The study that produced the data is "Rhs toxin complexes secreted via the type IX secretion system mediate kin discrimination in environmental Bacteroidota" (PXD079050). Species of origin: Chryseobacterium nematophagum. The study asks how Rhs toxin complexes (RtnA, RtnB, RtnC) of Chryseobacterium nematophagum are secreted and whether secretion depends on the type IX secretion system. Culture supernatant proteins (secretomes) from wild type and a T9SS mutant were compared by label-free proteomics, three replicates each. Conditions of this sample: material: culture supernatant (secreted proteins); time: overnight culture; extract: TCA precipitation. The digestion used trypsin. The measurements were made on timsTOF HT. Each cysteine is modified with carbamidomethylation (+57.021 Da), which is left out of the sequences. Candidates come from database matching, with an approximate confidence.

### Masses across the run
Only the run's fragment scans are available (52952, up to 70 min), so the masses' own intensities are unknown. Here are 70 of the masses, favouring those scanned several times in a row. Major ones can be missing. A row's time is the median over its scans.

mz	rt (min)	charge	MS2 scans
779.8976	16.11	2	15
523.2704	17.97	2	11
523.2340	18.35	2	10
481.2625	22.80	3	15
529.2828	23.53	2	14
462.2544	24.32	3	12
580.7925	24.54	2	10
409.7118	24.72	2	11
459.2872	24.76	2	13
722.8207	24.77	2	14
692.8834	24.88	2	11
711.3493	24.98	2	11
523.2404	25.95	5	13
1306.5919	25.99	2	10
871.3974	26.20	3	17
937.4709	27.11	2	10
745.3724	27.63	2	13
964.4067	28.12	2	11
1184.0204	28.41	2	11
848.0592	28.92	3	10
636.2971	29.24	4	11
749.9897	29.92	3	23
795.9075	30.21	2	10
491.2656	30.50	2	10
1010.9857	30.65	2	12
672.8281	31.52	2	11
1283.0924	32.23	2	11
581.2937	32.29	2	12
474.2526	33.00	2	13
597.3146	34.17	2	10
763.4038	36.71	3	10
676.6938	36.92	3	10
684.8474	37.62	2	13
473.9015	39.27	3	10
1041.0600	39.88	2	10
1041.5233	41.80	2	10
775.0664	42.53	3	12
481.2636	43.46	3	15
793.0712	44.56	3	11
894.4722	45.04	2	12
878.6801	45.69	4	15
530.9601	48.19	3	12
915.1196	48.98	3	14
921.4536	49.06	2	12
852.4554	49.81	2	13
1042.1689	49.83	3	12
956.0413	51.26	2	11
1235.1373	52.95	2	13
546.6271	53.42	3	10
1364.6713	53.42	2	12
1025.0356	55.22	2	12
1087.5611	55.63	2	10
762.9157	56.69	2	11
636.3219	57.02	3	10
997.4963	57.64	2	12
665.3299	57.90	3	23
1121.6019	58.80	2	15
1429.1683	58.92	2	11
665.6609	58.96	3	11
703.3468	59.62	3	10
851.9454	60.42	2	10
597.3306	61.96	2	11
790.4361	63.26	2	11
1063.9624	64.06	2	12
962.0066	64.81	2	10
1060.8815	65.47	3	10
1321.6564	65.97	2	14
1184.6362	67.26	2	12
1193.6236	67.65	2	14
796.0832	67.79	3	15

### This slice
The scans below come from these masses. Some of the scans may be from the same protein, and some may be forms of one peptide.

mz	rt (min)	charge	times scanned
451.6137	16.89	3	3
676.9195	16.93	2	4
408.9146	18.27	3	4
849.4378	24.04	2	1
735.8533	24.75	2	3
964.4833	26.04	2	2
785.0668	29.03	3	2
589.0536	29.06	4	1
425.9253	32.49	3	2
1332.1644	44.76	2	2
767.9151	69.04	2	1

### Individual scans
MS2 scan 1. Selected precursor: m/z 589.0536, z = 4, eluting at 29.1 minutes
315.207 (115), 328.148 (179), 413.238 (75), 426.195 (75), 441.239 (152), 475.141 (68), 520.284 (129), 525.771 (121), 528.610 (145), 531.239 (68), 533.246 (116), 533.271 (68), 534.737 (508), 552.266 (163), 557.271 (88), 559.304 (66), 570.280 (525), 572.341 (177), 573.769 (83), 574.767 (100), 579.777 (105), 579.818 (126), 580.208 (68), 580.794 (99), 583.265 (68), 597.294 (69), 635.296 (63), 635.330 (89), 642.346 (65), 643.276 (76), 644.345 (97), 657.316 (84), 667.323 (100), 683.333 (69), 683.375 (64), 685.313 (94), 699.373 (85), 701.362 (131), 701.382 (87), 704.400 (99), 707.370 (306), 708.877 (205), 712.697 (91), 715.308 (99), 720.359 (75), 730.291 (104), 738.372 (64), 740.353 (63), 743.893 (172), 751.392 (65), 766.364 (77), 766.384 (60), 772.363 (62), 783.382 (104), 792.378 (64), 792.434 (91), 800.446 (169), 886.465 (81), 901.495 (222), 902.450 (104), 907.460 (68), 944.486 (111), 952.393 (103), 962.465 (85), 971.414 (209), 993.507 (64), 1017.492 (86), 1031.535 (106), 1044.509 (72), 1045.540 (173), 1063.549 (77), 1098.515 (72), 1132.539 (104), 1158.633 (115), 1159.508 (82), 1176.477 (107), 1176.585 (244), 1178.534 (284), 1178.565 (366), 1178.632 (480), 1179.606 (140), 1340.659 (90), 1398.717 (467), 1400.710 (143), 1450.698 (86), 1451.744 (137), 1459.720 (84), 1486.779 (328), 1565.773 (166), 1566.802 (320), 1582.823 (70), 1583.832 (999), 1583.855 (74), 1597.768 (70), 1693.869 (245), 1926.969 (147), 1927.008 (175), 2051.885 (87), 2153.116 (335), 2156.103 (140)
Fragment matches:
m/z 315.207: y3+
m/z 328.148: int PET
m/z 426.195: int EPAQ
m/z 441.239: int PETL
m/z 528.610: y14+++
m/z 570.280: int PETLE
m/z 572.341: y5+
m/z 579.818: y10++
m/z 635.330: y11-H2O++
m/z 644.345: y11++
m/z 683.333: int PAQEEK
m/z 683.375: y6-H2O+
m/z 699.373: y12-H2O++
m/z 701.382: y6+
m/z 743.893: y13++
m/z 800.446: y7+
m/z 901.495: y8+
m/z 1158.633: y10+
m/z 1178.534: b11-NH3+
m/z 1398.717: y12-NH3+
m/z 1486.779: y13+
m/z 1566.802: y14-NH3+
m/z 1583.832: y14+
m/z 1927.008: y17+
m/z 2153.116: y19+
Ranking:
  AEPETLEPAQEEKTVEKEAPK	99%
Protein: Uncharacterized protein (D1632_05180, A0A3M7LE49)

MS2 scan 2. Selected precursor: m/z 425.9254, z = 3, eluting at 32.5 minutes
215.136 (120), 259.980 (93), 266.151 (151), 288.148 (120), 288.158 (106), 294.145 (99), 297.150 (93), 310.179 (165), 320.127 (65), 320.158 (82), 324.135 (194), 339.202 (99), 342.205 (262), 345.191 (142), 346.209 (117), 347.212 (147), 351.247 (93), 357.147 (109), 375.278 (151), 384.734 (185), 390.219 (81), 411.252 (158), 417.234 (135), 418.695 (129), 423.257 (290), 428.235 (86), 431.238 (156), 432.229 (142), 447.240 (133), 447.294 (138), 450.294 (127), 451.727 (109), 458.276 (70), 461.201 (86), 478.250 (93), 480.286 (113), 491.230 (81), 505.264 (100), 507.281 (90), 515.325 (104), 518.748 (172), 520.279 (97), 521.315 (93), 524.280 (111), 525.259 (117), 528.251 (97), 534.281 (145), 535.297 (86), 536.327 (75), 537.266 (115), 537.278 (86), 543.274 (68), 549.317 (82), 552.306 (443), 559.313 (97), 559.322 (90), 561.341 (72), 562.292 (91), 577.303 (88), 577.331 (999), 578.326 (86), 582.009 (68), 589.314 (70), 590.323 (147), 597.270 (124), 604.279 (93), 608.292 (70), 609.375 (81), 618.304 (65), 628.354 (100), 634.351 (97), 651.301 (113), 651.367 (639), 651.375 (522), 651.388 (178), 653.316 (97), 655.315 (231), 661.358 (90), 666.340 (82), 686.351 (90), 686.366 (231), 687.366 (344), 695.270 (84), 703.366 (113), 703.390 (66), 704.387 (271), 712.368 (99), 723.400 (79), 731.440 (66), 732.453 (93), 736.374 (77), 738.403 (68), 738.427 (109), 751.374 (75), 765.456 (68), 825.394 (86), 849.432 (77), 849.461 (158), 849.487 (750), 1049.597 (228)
Fragment matches:
m/z 310.179: y2+
m/z 423.257: y3+
m/z 480.286: y4+
m/z 577.331: y5+
m/z 849.487: y8+
m/z 1049.597: y10+
Ranking:
  IISISGKPGLYK	95%
Protein: Uncharacterized protein (D1632_05180, A0A3M7LE49)

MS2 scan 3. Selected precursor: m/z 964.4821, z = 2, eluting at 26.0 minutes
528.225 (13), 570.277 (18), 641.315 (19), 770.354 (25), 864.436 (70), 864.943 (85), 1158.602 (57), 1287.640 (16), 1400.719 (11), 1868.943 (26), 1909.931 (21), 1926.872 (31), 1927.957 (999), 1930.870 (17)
Fragment matches:
m/z 528.225: b5+
m/z 641.315: b6+
m/z 770.354: b7+
m/z 864.436: y15++
m/z 864.943: y15++ 13C
m/z 1158.602: y10+
m/z 1287.640: y11+
m/z 1400.719: y12+
m/z 1927.957: precursor+
Ranking:
  AEPETLEPAQEEKTVEK	90%
Protein: Uncharacterized protein (D1632_05180, A0A3M7LE49)

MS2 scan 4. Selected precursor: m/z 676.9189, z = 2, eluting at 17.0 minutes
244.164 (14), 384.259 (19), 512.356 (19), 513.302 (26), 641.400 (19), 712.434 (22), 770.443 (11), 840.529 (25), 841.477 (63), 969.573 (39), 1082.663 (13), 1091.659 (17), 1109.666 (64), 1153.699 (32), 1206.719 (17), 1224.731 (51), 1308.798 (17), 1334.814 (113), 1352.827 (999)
Fragment matches:
m/z 244.164: y2+
m/z 384.259: b4+
m/z 512.356: b5+
m/z 513.302: y5+
m/z 641.400: y6+
m/z 712.434: b7+
m/z 770.443: y7+
m/z 840.529: b8+
m/z 841.477: y8+
m/z 969.573: y9+
m/z 1082.663: y10+
m/z 1091.659: b11-H2O+
m/z 1109.666: b11+
m/z 1153.699: y11+
m/z 1206.719: b12+
m/z 1224.731: y12+
m/z 1352.827: precursor+
Ranking:
  KAALKAEKPATPK	99%
Protein: Uncharacterized protein (D1632_05180, A0A3M7LE49)

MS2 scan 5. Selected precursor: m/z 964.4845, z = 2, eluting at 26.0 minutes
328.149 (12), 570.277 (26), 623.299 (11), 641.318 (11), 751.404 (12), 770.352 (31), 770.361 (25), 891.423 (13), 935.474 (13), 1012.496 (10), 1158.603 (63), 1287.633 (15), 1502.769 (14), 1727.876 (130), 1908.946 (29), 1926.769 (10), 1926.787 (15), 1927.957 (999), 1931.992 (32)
Same precursor as scan 3 and at about the same time. The peaks in common include that scan's b6+, b7+, y10+ and y11+.
Fragment matches:
m/z 623.299: b6-H2O+
m/z 641.318: b6+
m/z 751.404: y13++
m/z 770.352: b7+
m/z 891.423: b16++
m/z 1158.603: y10+
m/z 1287.633: y11+
m/z 1727.876: y15+
m/z 1927.957: precursor+
Ranking:
  AEPETLEPAQEEKTVEK	90%
Protein: Uncharacterized protein (D1632_05180, A0A3M7LE49)

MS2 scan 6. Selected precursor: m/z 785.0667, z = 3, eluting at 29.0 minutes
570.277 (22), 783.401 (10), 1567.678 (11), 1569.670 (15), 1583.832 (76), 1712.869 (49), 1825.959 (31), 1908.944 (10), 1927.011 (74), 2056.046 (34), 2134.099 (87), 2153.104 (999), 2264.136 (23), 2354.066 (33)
Same neutral mass as scan 1, in a different charge state and at about the same time. The peaks in common include that scan's y14+, y17+ and y19+.
Fragment matches:
m/z 570.277: int PETLE
m/z 1583.832: y14+
m/z 1712.869: y15+
m/z 1825.959: y16+
m/z 1927.011: y17+
m/z 2056.046: y18+
m/z 2153.104: y19+
m/z 2264.136: y20-H2O+
Ranking:
  AEPETLEPAQEEKTVEKEAPK	90%
Protein: Uncharacterized protein (D1632_05180, A0A3M7LE49)

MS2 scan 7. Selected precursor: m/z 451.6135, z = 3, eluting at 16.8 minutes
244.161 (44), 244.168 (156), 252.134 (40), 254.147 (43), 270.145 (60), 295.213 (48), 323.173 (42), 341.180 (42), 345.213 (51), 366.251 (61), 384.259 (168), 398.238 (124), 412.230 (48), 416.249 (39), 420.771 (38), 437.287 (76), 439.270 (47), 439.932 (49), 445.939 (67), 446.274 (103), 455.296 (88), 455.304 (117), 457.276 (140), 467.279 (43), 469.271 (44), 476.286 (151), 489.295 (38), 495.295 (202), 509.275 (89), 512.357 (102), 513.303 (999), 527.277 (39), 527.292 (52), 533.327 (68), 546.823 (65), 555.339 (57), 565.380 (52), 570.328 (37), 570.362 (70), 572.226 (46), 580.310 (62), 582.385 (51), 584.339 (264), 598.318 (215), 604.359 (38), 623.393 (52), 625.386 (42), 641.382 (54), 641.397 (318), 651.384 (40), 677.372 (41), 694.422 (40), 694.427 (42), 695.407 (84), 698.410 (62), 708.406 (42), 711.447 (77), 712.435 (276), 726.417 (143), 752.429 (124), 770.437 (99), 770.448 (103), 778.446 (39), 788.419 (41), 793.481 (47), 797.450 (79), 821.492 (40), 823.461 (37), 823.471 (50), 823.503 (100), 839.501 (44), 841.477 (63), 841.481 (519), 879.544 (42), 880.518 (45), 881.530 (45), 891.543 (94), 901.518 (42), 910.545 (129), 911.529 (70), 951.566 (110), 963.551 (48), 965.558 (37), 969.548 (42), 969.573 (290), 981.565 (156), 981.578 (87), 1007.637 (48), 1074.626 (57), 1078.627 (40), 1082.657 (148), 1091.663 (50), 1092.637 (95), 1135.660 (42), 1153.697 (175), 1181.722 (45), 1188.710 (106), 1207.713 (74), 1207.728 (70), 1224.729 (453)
The same neutral mass as scan 4, in a different charge state and at about the same time. Recurring here: scan 4's y5+, y6+, y7+, y8+, y9+, y10+, y11+ and y12+.
Fragment matches:
m/z 244.168: y2+
m/z 252.134: int PAT-H2O
m/z 254.147: b3-NH3+
m/z 270.145: int PAT
m/z 345.213: y3+
m/z 366.251: b4-H2O+
m/z 384.259: b4+
m/z 398.238: y4-H2O+
m/z 416.249: y4+
m/z 420.771: b8++
m/z 445.939: precursor-NH3+++
m/z 446.274: precursor-NH3+++ 13C
m/z 457.276: int KAEK
m/z 476.286: y9-H2O++
m/z 495.295: y5-H2O+
m/z 512.357: b5+
m/z 513.303: y5+
m/z 546.823: b11-NH3++
m/z 555.339: b11++
m/z 565.380: b6-H2O+
m/z 604.359: y12-NH3++
m/z 623.393: y6-H2O+
m/z 641.397: y6+
m/z 694.427: b7-H2O+
m/z 695.407: b7-NH3+
m/z 712.435: b7+
m/z 752.429: y7-H2O+
m/z 770.437: y7+
m/z 823.471: y8-H2O+
m/z 823.503: b8-NH3+
m/z 841.477: y8+
m/z 951.566: y9-H2O+
m/z 969.573: y9+
m/z 1082.657: y10+
m/z 1091.663: b11-H2O+
m/z 1092.637: b11-NH3+
m/z 1153.697: y11+
m/z 1188.710: b12-H2O+
m/z 1207.713: y12-NH3+
m/z 1224.729: y12+
Ranking:
  KAALKAEKPATPK	99%
Protein: Uncharacterized protein (D1632_05180, A0A3M7LE49)

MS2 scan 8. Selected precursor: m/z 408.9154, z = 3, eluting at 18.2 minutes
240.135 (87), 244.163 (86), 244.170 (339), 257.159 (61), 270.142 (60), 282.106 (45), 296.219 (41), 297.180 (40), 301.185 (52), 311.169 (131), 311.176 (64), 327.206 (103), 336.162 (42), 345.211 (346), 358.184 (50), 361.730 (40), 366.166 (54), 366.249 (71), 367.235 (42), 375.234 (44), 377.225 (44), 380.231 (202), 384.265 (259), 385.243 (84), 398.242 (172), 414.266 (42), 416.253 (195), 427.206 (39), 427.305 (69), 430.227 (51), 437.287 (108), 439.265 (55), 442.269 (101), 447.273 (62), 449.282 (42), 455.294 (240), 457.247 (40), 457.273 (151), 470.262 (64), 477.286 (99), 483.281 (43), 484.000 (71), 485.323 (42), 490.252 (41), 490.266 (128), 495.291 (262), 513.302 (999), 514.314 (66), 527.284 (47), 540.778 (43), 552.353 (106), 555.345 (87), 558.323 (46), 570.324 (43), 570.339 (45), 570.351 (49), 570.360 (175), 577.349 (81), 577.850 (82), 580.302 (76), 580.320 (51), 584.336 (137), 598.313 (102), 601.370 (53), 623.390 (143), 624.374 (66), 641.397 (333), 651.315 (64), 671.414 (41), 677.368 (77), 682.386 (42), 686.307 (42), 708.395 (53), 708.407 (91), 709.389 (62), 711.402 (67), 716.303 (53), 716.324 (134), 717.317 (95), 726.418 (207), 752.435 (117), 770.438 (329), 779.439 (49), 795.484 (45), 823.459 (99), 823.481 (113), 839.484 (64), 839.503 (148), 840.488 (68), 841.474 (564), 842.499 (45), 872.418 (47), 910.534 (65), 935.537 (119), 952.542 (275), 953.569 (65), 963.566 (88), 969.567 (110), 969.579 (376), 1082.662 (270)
Against scan 7, the neutral mass is about 128.09 Da lighter. Recurring here: scan 7's y3+, y4+, y5+, y6+, y7+, y8+, y9+ and y10+. Moved by the same mass: scan 7's b5+ to 384.265 (b4+ here), b7+ to 584.336 (b6+ here).
Fragment matches:
m/z 244.163: y2+
m/z 257.159: y5++
m/z 270.142: int PAT
m/z 327.206: y3-H2O+
m/z 345.211: y3+
m/z 366.249: b4-H2O+
m/z 367.235: b4-NH3+
m/z 384.265: b4+
m/z 398.242: y4-H2O+
m/z 416.253: y4+
m/z 427.305: a5+
m/z 437.287: b5-H2O+
m/z 455.294: b5+
m/z 457.273: int KAEK
m/z 495.291: y5-H2O+
m/z 513.302: y5+
m/z 577.349: y11++
m/z 577.850: y11++ 13C
m/z 584.336: b6+
m/z 623.390: y6-H2O+
m/z 624.374: y6-NH3+
m/z 641.397: y6+
m/z 752.435: y7-H2O+
m/z 770.438: y7+
m/z 823.459: y8-H2O+
m/z 841.474: y8+
m/z 952.542: y9-NH3+
m/z 963.566: b10-H2O+
m/z 969.567: y9+
m/z 1082.662: y10+
Ranking:
  AALKAEKPATPK	99%
Protein: Uncharacterized protein (D1632_05180, A0A3M7LE49)

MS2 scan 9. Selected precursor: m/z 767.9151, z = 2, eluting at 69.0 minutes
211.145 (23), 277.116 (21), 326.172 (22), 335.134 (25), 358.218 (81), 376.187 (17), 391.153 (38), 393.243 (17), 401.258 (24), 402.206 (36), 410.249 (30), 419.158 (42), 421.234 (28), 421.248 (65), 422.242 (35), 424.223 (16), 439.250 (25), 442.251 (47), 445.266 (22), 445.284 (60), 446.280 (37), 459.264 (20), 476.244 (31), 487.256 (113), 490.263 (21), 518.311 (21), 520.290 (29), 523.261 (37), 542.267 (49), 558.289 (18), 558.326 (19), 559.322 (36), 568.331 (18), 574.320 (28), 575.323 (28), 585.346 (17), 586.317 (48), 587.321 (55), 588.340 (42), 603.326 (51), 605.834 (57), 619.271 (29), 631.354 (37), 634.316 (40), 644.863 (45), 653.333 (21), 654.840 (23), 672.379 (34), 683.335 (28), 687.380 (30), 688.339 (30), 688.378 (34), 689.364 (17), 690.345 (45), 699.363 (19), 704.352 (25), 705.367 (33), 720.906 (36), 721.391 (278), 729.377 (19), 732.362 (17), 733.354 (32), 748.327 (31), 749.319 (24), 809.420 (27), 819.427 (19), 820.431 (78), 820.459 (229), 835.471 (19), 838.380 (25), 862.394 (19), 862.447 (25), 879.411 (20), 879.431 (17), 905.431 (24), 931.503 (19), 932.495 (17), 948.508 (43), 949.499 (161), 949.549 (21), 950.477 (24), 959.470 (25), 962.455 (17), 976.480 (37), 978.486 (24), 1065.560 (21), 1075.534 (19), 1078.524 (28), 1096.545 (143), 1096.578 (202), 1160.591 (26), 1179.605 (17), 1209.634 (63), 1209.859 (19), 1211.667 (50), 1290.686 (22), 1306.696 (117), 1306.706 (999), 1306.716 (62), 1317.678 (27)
Fragment matches:
m/z 211.145: int PL
m/z 277.116: int FE
m/z 326.172: b3+
m/z 376.187: int FEV
m/z 421.248: b4-H2O+
m/z 439.250: b4+
m/z 445.284: y4+
m/z 487.256: int PLFE
m/z 558.326: a5+
m/z 574.320: y5+
m/z 586.317: b5+
m/z 704.352: y6-NH3+
m/z 721.391: y6+
m/z 820.459: y7+
m/z 931.503: y8-H2O+
m/z 949.499: y8+
m/z 1096.578: y9+
m/z 1306.706: y11+
m/z 1317.678: b11+
Ranking:
  EVPLFEVFENIAK	99%
Protein: Uncharacterized protein (D1632_05180, A0A3M7LE49)

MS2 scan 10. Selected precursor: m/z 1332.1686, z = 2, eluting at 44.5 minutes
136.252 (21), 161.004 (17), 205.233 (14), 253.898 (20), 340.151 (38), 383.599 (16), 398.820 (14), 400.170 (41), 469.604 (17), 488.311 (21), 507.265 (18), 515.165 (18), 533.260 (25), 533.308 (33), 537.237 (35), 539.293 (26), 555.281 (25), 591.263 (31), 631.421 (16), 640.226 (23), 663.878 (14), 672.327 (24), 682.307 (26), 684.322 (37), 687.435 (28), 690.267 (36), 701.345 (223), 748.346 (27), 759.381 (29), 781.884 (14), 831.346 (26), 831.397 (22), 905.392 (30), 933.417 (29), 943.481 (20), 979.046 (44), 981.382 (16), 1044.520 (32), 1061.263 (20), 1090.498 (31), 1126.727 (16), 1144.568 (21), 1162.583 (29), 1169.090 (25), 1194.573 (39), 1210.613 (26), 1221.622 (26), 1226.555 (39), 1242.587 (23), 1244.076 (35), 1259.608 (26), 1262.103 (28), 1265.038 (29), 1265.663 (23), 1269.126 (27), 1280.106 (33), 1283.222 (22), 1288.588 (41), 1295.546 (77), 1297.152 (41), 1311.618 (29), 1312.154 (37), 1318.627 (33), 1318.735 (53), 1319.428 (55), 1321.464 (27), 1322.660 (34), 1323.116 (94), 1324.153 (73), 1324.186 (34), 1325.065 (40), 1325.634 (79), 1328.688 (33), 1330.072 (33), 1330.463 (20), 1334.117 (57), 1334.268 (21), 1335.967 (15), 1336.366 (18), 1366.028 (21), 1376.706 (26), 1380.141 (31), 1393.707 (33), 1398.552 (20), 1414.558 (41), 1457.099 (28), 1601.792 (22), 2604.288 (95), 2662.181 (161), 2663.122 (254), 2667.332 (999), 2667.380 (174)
Fragment matches:
m/z 533.260: y4+
m/z 684.322: y6-NH3+
m/z 701.345: y6+
m/z 943.481: y8+
m/z 1044.520: y9+
m/z 1194.573: b22++
m/z 1259.608: y22-NH3++
m/z 1393.707: b13+
m/z 1601.792: b15-H2O+
Ranking:
  AGYITPESFVKAEPETLEPAQEEK	90%
Protein: Uncharacterized protein (D1632_05180, A0A3M7LE49)

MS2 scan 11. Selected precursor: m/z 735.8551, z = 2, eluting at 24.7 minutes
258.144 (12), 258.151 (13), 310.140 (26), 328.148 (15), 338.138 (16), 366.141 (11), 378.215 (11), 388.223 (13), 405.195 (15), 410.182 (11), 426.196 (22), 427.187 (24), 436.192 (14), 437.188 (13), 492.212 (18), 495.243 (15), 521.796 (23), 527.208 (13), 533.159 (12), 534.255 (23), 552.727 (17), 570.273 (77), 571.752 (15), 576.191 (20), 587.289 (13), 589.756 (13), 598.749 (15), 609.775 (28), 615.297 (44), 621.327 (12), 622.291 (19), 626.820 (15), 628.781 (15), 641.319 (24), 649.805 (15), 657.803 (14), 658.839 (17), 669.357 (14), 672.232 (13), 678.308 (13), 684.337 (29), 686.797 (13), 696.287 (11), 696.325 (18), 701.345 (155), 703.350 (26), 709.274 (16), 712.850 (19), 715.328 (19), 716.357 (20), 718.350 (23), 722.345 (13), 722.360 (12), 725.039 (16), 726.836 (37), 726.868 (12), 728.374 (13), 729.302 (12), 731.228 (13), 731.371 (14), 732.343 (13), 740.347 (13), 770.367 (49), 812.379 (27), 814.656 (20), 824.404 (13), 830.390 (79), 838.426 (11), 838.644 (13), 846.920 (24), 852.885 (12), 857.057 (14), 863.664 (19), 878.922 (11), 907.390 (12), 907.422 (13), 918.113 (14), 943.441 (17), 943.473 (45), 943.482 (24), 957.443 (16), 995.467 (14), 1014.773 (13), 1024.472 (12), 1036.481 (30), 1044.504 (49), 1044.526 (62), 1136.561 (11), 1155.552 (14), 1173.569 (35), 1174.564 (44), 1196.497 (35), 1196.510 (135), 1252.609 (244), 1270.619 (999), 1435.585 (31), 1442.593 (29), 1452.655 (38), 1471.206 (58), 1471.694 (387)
Against scan 3, this peptide measures about 457.25 Da lighter. Recurring here: that scan's b6+ and b7+. Moved by the same mass: that scan's y10+ to 701.345 (y6+ here), y11+ to 830.390 (y7+ here), y12+ to 943.473 (y8+ here).
Fragment matches:
m/z 258.144: y2-H2O+
m/z 405.195: y3+
m/z 427.187: b4+
m/z 587.289: y10++
m/z 641.319: b6+
m/z 701.345: y6+
m/z 726.836: precursor-H2O++
m/z 770.367: b7+
m/z 812.379: y7-H2O+
m/z 830.390: y7+
m/z 943.473: y8+
m/z 1044.526: y9+
m/z 1155.552: y10-H2O+
m/z 1173.569: y10+
m/z 1174.564: y10+ 13C
m/z 1252.609: y11-H2O+
m/z 1270.619: y11+
Ranking:
  AEPETLEPAQEEK	99%
Protein: Uncharacterized protein (D1632_05180, A0A3M7LE49)

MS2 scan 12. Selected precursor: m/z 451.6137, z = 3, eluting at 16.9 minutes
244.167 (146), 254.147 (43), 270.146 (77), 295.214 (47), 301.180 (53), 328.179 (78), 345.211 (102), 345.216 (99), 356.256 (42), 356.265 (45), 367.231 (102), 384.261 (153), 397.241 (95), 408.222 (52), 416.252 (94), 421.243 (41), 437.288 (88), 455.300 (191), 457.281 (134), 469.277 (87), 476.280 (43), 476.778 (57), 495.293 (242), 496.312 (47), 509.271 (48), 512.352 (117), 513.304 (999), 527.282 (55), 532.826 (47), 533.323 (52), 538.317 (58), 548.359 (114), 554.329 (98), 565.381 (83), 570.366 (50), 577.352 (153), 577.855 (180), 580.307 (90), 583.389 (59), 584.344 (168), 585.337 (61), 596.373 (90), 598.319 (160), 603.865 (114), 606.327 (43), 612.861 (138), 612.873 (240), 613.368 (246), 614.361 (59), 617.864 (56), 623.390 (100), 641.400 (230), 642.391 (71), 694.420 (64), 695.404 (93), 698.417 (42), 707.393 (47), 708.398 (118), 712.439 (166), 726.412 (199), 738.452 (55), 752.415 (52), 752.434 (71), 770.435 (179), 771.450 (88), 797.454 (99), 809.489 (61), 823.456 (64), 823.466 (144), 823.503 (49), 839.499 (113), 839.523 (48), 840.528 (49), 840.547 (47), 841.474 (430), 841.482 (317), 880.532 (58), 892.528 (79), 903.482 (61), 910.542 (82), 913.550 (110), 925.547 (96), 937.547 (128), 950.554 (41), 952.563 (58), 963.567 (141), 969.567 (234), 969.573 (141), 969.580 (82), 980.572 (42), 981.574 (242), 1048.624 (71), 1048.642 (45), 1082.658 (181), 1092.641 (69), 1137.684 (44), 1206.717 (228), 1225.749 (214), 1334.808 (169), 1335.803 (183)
Same precursor as scan 7 and at about the same time. Shared peaks include that scan's y3+, y4+, y5+, y6+, y7+, y8+, y9+ and y10+.
Fragment matches:
m/z 244.167: y2+
m/z 254.147: b3-NH3+
m/z 270.146: int PAT
m/z 345.211: y3+
m/z 356.265: a4+
m/z 367.231: b4-NH3+
m/z 384.261: b4+
m/z 416.252: y4+
m/z 421.243: y8++
m/z 457.281: int KAEK
m/z 476.280: y9-H2O++
m/z 476.778: y9-NH3++
m/z 495.293: y5-H2O+
m/z 512.352: b5+
m/z 513.304: y5+
m/z 532.826: y10-H2O++
m/z 533.323: y10-NH3++
m/z 565.381: b6-H2O+
m/z 577.352: y11++
m/z 577.855: y11++ 13C
m/z 583.389: b6+
m/z 603.865: b12++
m/z 612.873: y12++
m/z 623.390: y6-H2O+
m/z 641.400: y6+
m/z 694.420: b7-H2O+
m/z 695.404: b7-NH3+
m/z 712.439: b7+
m/z 752.434: y7-H2O+
m/z 770.435: y7+
m/z 823.466: y8-H2O+
m/z 823.503: b8-NH3+
m/z 840.528: b8+
m/z 841.482: y8+
m/z 952.563: y9-NH3+
m/z 969.573: y9+
m/z 1082.658: y10+
m/z 1092.641: b11-NH3+
m/z 1206.717: b12+
Ranking:
  KAALKAEKPATPK	99%
Protein: Uncharacterized protein (D1632_05180, A0A3M7LE49)

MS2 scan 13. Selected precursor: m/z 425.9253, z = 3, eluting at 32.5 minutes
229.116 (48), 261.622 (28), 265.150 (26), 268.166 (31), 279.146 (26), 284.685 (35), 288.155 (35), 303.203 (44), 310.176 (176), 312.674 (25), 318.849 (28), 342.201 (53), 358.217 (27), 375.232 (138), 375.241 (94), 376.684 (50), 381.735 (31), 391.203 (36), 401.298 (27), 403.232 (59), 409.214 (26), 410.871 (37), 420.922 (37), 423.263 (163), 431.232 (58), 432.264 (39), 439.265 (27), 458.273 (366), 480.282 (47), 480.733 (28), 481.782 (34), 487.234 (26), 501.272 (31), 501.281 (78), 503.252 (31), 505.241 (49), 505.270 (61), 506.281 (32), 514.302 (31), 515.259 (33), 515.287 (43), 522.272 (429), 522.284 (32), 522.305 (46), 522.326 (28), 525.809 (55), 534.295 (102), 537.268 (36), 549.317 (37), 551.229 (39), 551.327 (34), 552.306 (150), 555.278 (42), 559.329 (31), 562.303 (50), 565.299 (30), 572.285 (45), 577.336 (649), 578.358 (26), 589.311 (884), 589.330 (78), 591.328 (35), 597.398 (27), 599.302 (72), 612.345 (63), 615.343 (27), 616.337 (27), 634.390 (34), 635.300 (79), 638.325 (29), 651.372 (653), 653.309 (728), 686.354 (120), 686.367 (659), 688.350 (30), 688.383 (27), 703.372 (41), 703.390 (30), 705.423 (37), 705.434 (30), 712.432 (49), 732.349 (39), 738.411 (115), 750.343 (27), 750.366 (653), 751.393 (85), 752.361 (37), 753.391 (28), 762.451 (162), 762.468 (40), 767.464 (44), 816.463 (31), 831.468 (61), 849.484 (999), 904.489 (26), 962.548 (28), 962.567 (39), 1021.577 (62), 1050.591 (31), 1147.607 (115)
The same precursor as scan 2 and at about the same time. The peaks in common include that scan's y2+, y3+, y4+, y5+ and y8+.
Fragment matches:
m/z 268.166: int PGL
m/z 288.155: int SIS
m/z 310.176: y2+
m/z 423.263: y3+
m/z 431.232: int PGLY
m/z 480.282: y4+
m/z 481.782: y9++
m/z 577.336: y5+
m/z 705.434: y6+
m/z 762.451: y7+
m/z 831.468: y8-H2O+
m/z 849.484: y8+
m/z 962.567: y9+
Ranking:
  IISISGKPGLYK	99%
Protein: Uncharacterized protein (D1632_05180, A0A3M7LE49)

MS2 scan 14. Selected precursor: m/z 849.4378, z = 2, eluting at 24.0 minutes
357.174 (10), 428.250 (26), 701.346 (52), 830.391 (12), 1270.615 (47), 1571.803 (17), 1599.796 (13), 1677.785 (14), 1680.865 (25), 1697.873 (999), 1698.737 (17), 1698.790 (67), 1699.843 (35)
Relative to scan 11, this peptide measures about 227.17 Da heavier. Recurring here: that scan's y6+, y7+ and y11+.
Fragment matches:
m/z 428.250: b4+
m/z 701.346: y6+
m/z 830.391: y7+
m/z 1270.615: y11+
Ranking:
  VKAEPETLEPAQEEK	60%
Protein: Uncharacterized protein (D1632_05180, A0A3M7LE49), if the peptide is right

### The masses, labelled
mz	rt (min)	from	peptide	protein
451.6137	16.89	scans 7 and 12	KAALKAEKPATPK	Uncharacterized protein (A0A3M7LE49)
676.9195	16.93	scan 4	KAALKAEKPATPK	Uncharacterized protein (A0A3M7LE49)
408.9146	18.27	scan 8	AALKAEKPATPK	Uncharacterized protein (A0A3M7LE49)
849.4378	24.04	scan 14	VKAEPETLEPAQEEK (uncertain)	Uncharacterized protein (A0A3M7LE49), if the peptide is right
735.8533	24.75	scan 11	AEPETLEPAQEEK	Uncharacterized protein (A0A3M7LE49)
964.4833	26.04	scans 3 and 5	AEPETLEPAQEEKTVEK	Uncharacterized protein (A0A3M7LE49)
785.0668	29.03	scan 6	AEPETLEPAQEEKTVEKEAPK	Uncharacterized protein (A0A3M7LE49)
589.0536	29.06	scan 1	AEPETLEPAQEEKTVEKEAPK	Uncharacterized protein (A0A3M7LE49)
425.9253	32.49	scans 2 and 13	IISISGKPGLYK	Uncharacterized protein (A0A3M7LE49)
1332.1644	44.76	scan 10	AGYITPESFVKAEPETLEPAQEEK	Uncharacterized protein (A0A3M7LE49)
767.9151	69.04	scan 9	EVPLFEVFENIAK	Uncharacterized protein (A0A3M7LE49)

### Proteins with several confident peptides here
- Scans 1, 2, 3, 4, 5, 6, 7, 8, 9, 10, 11, 12 and 13: 8 peptides of Uncharacterized protein (D1632_05180, A0A3M7LE49). These scans cover residues 6-17, 59-71 and 122-166 of its 185 residues. Scan 14 may belong here too.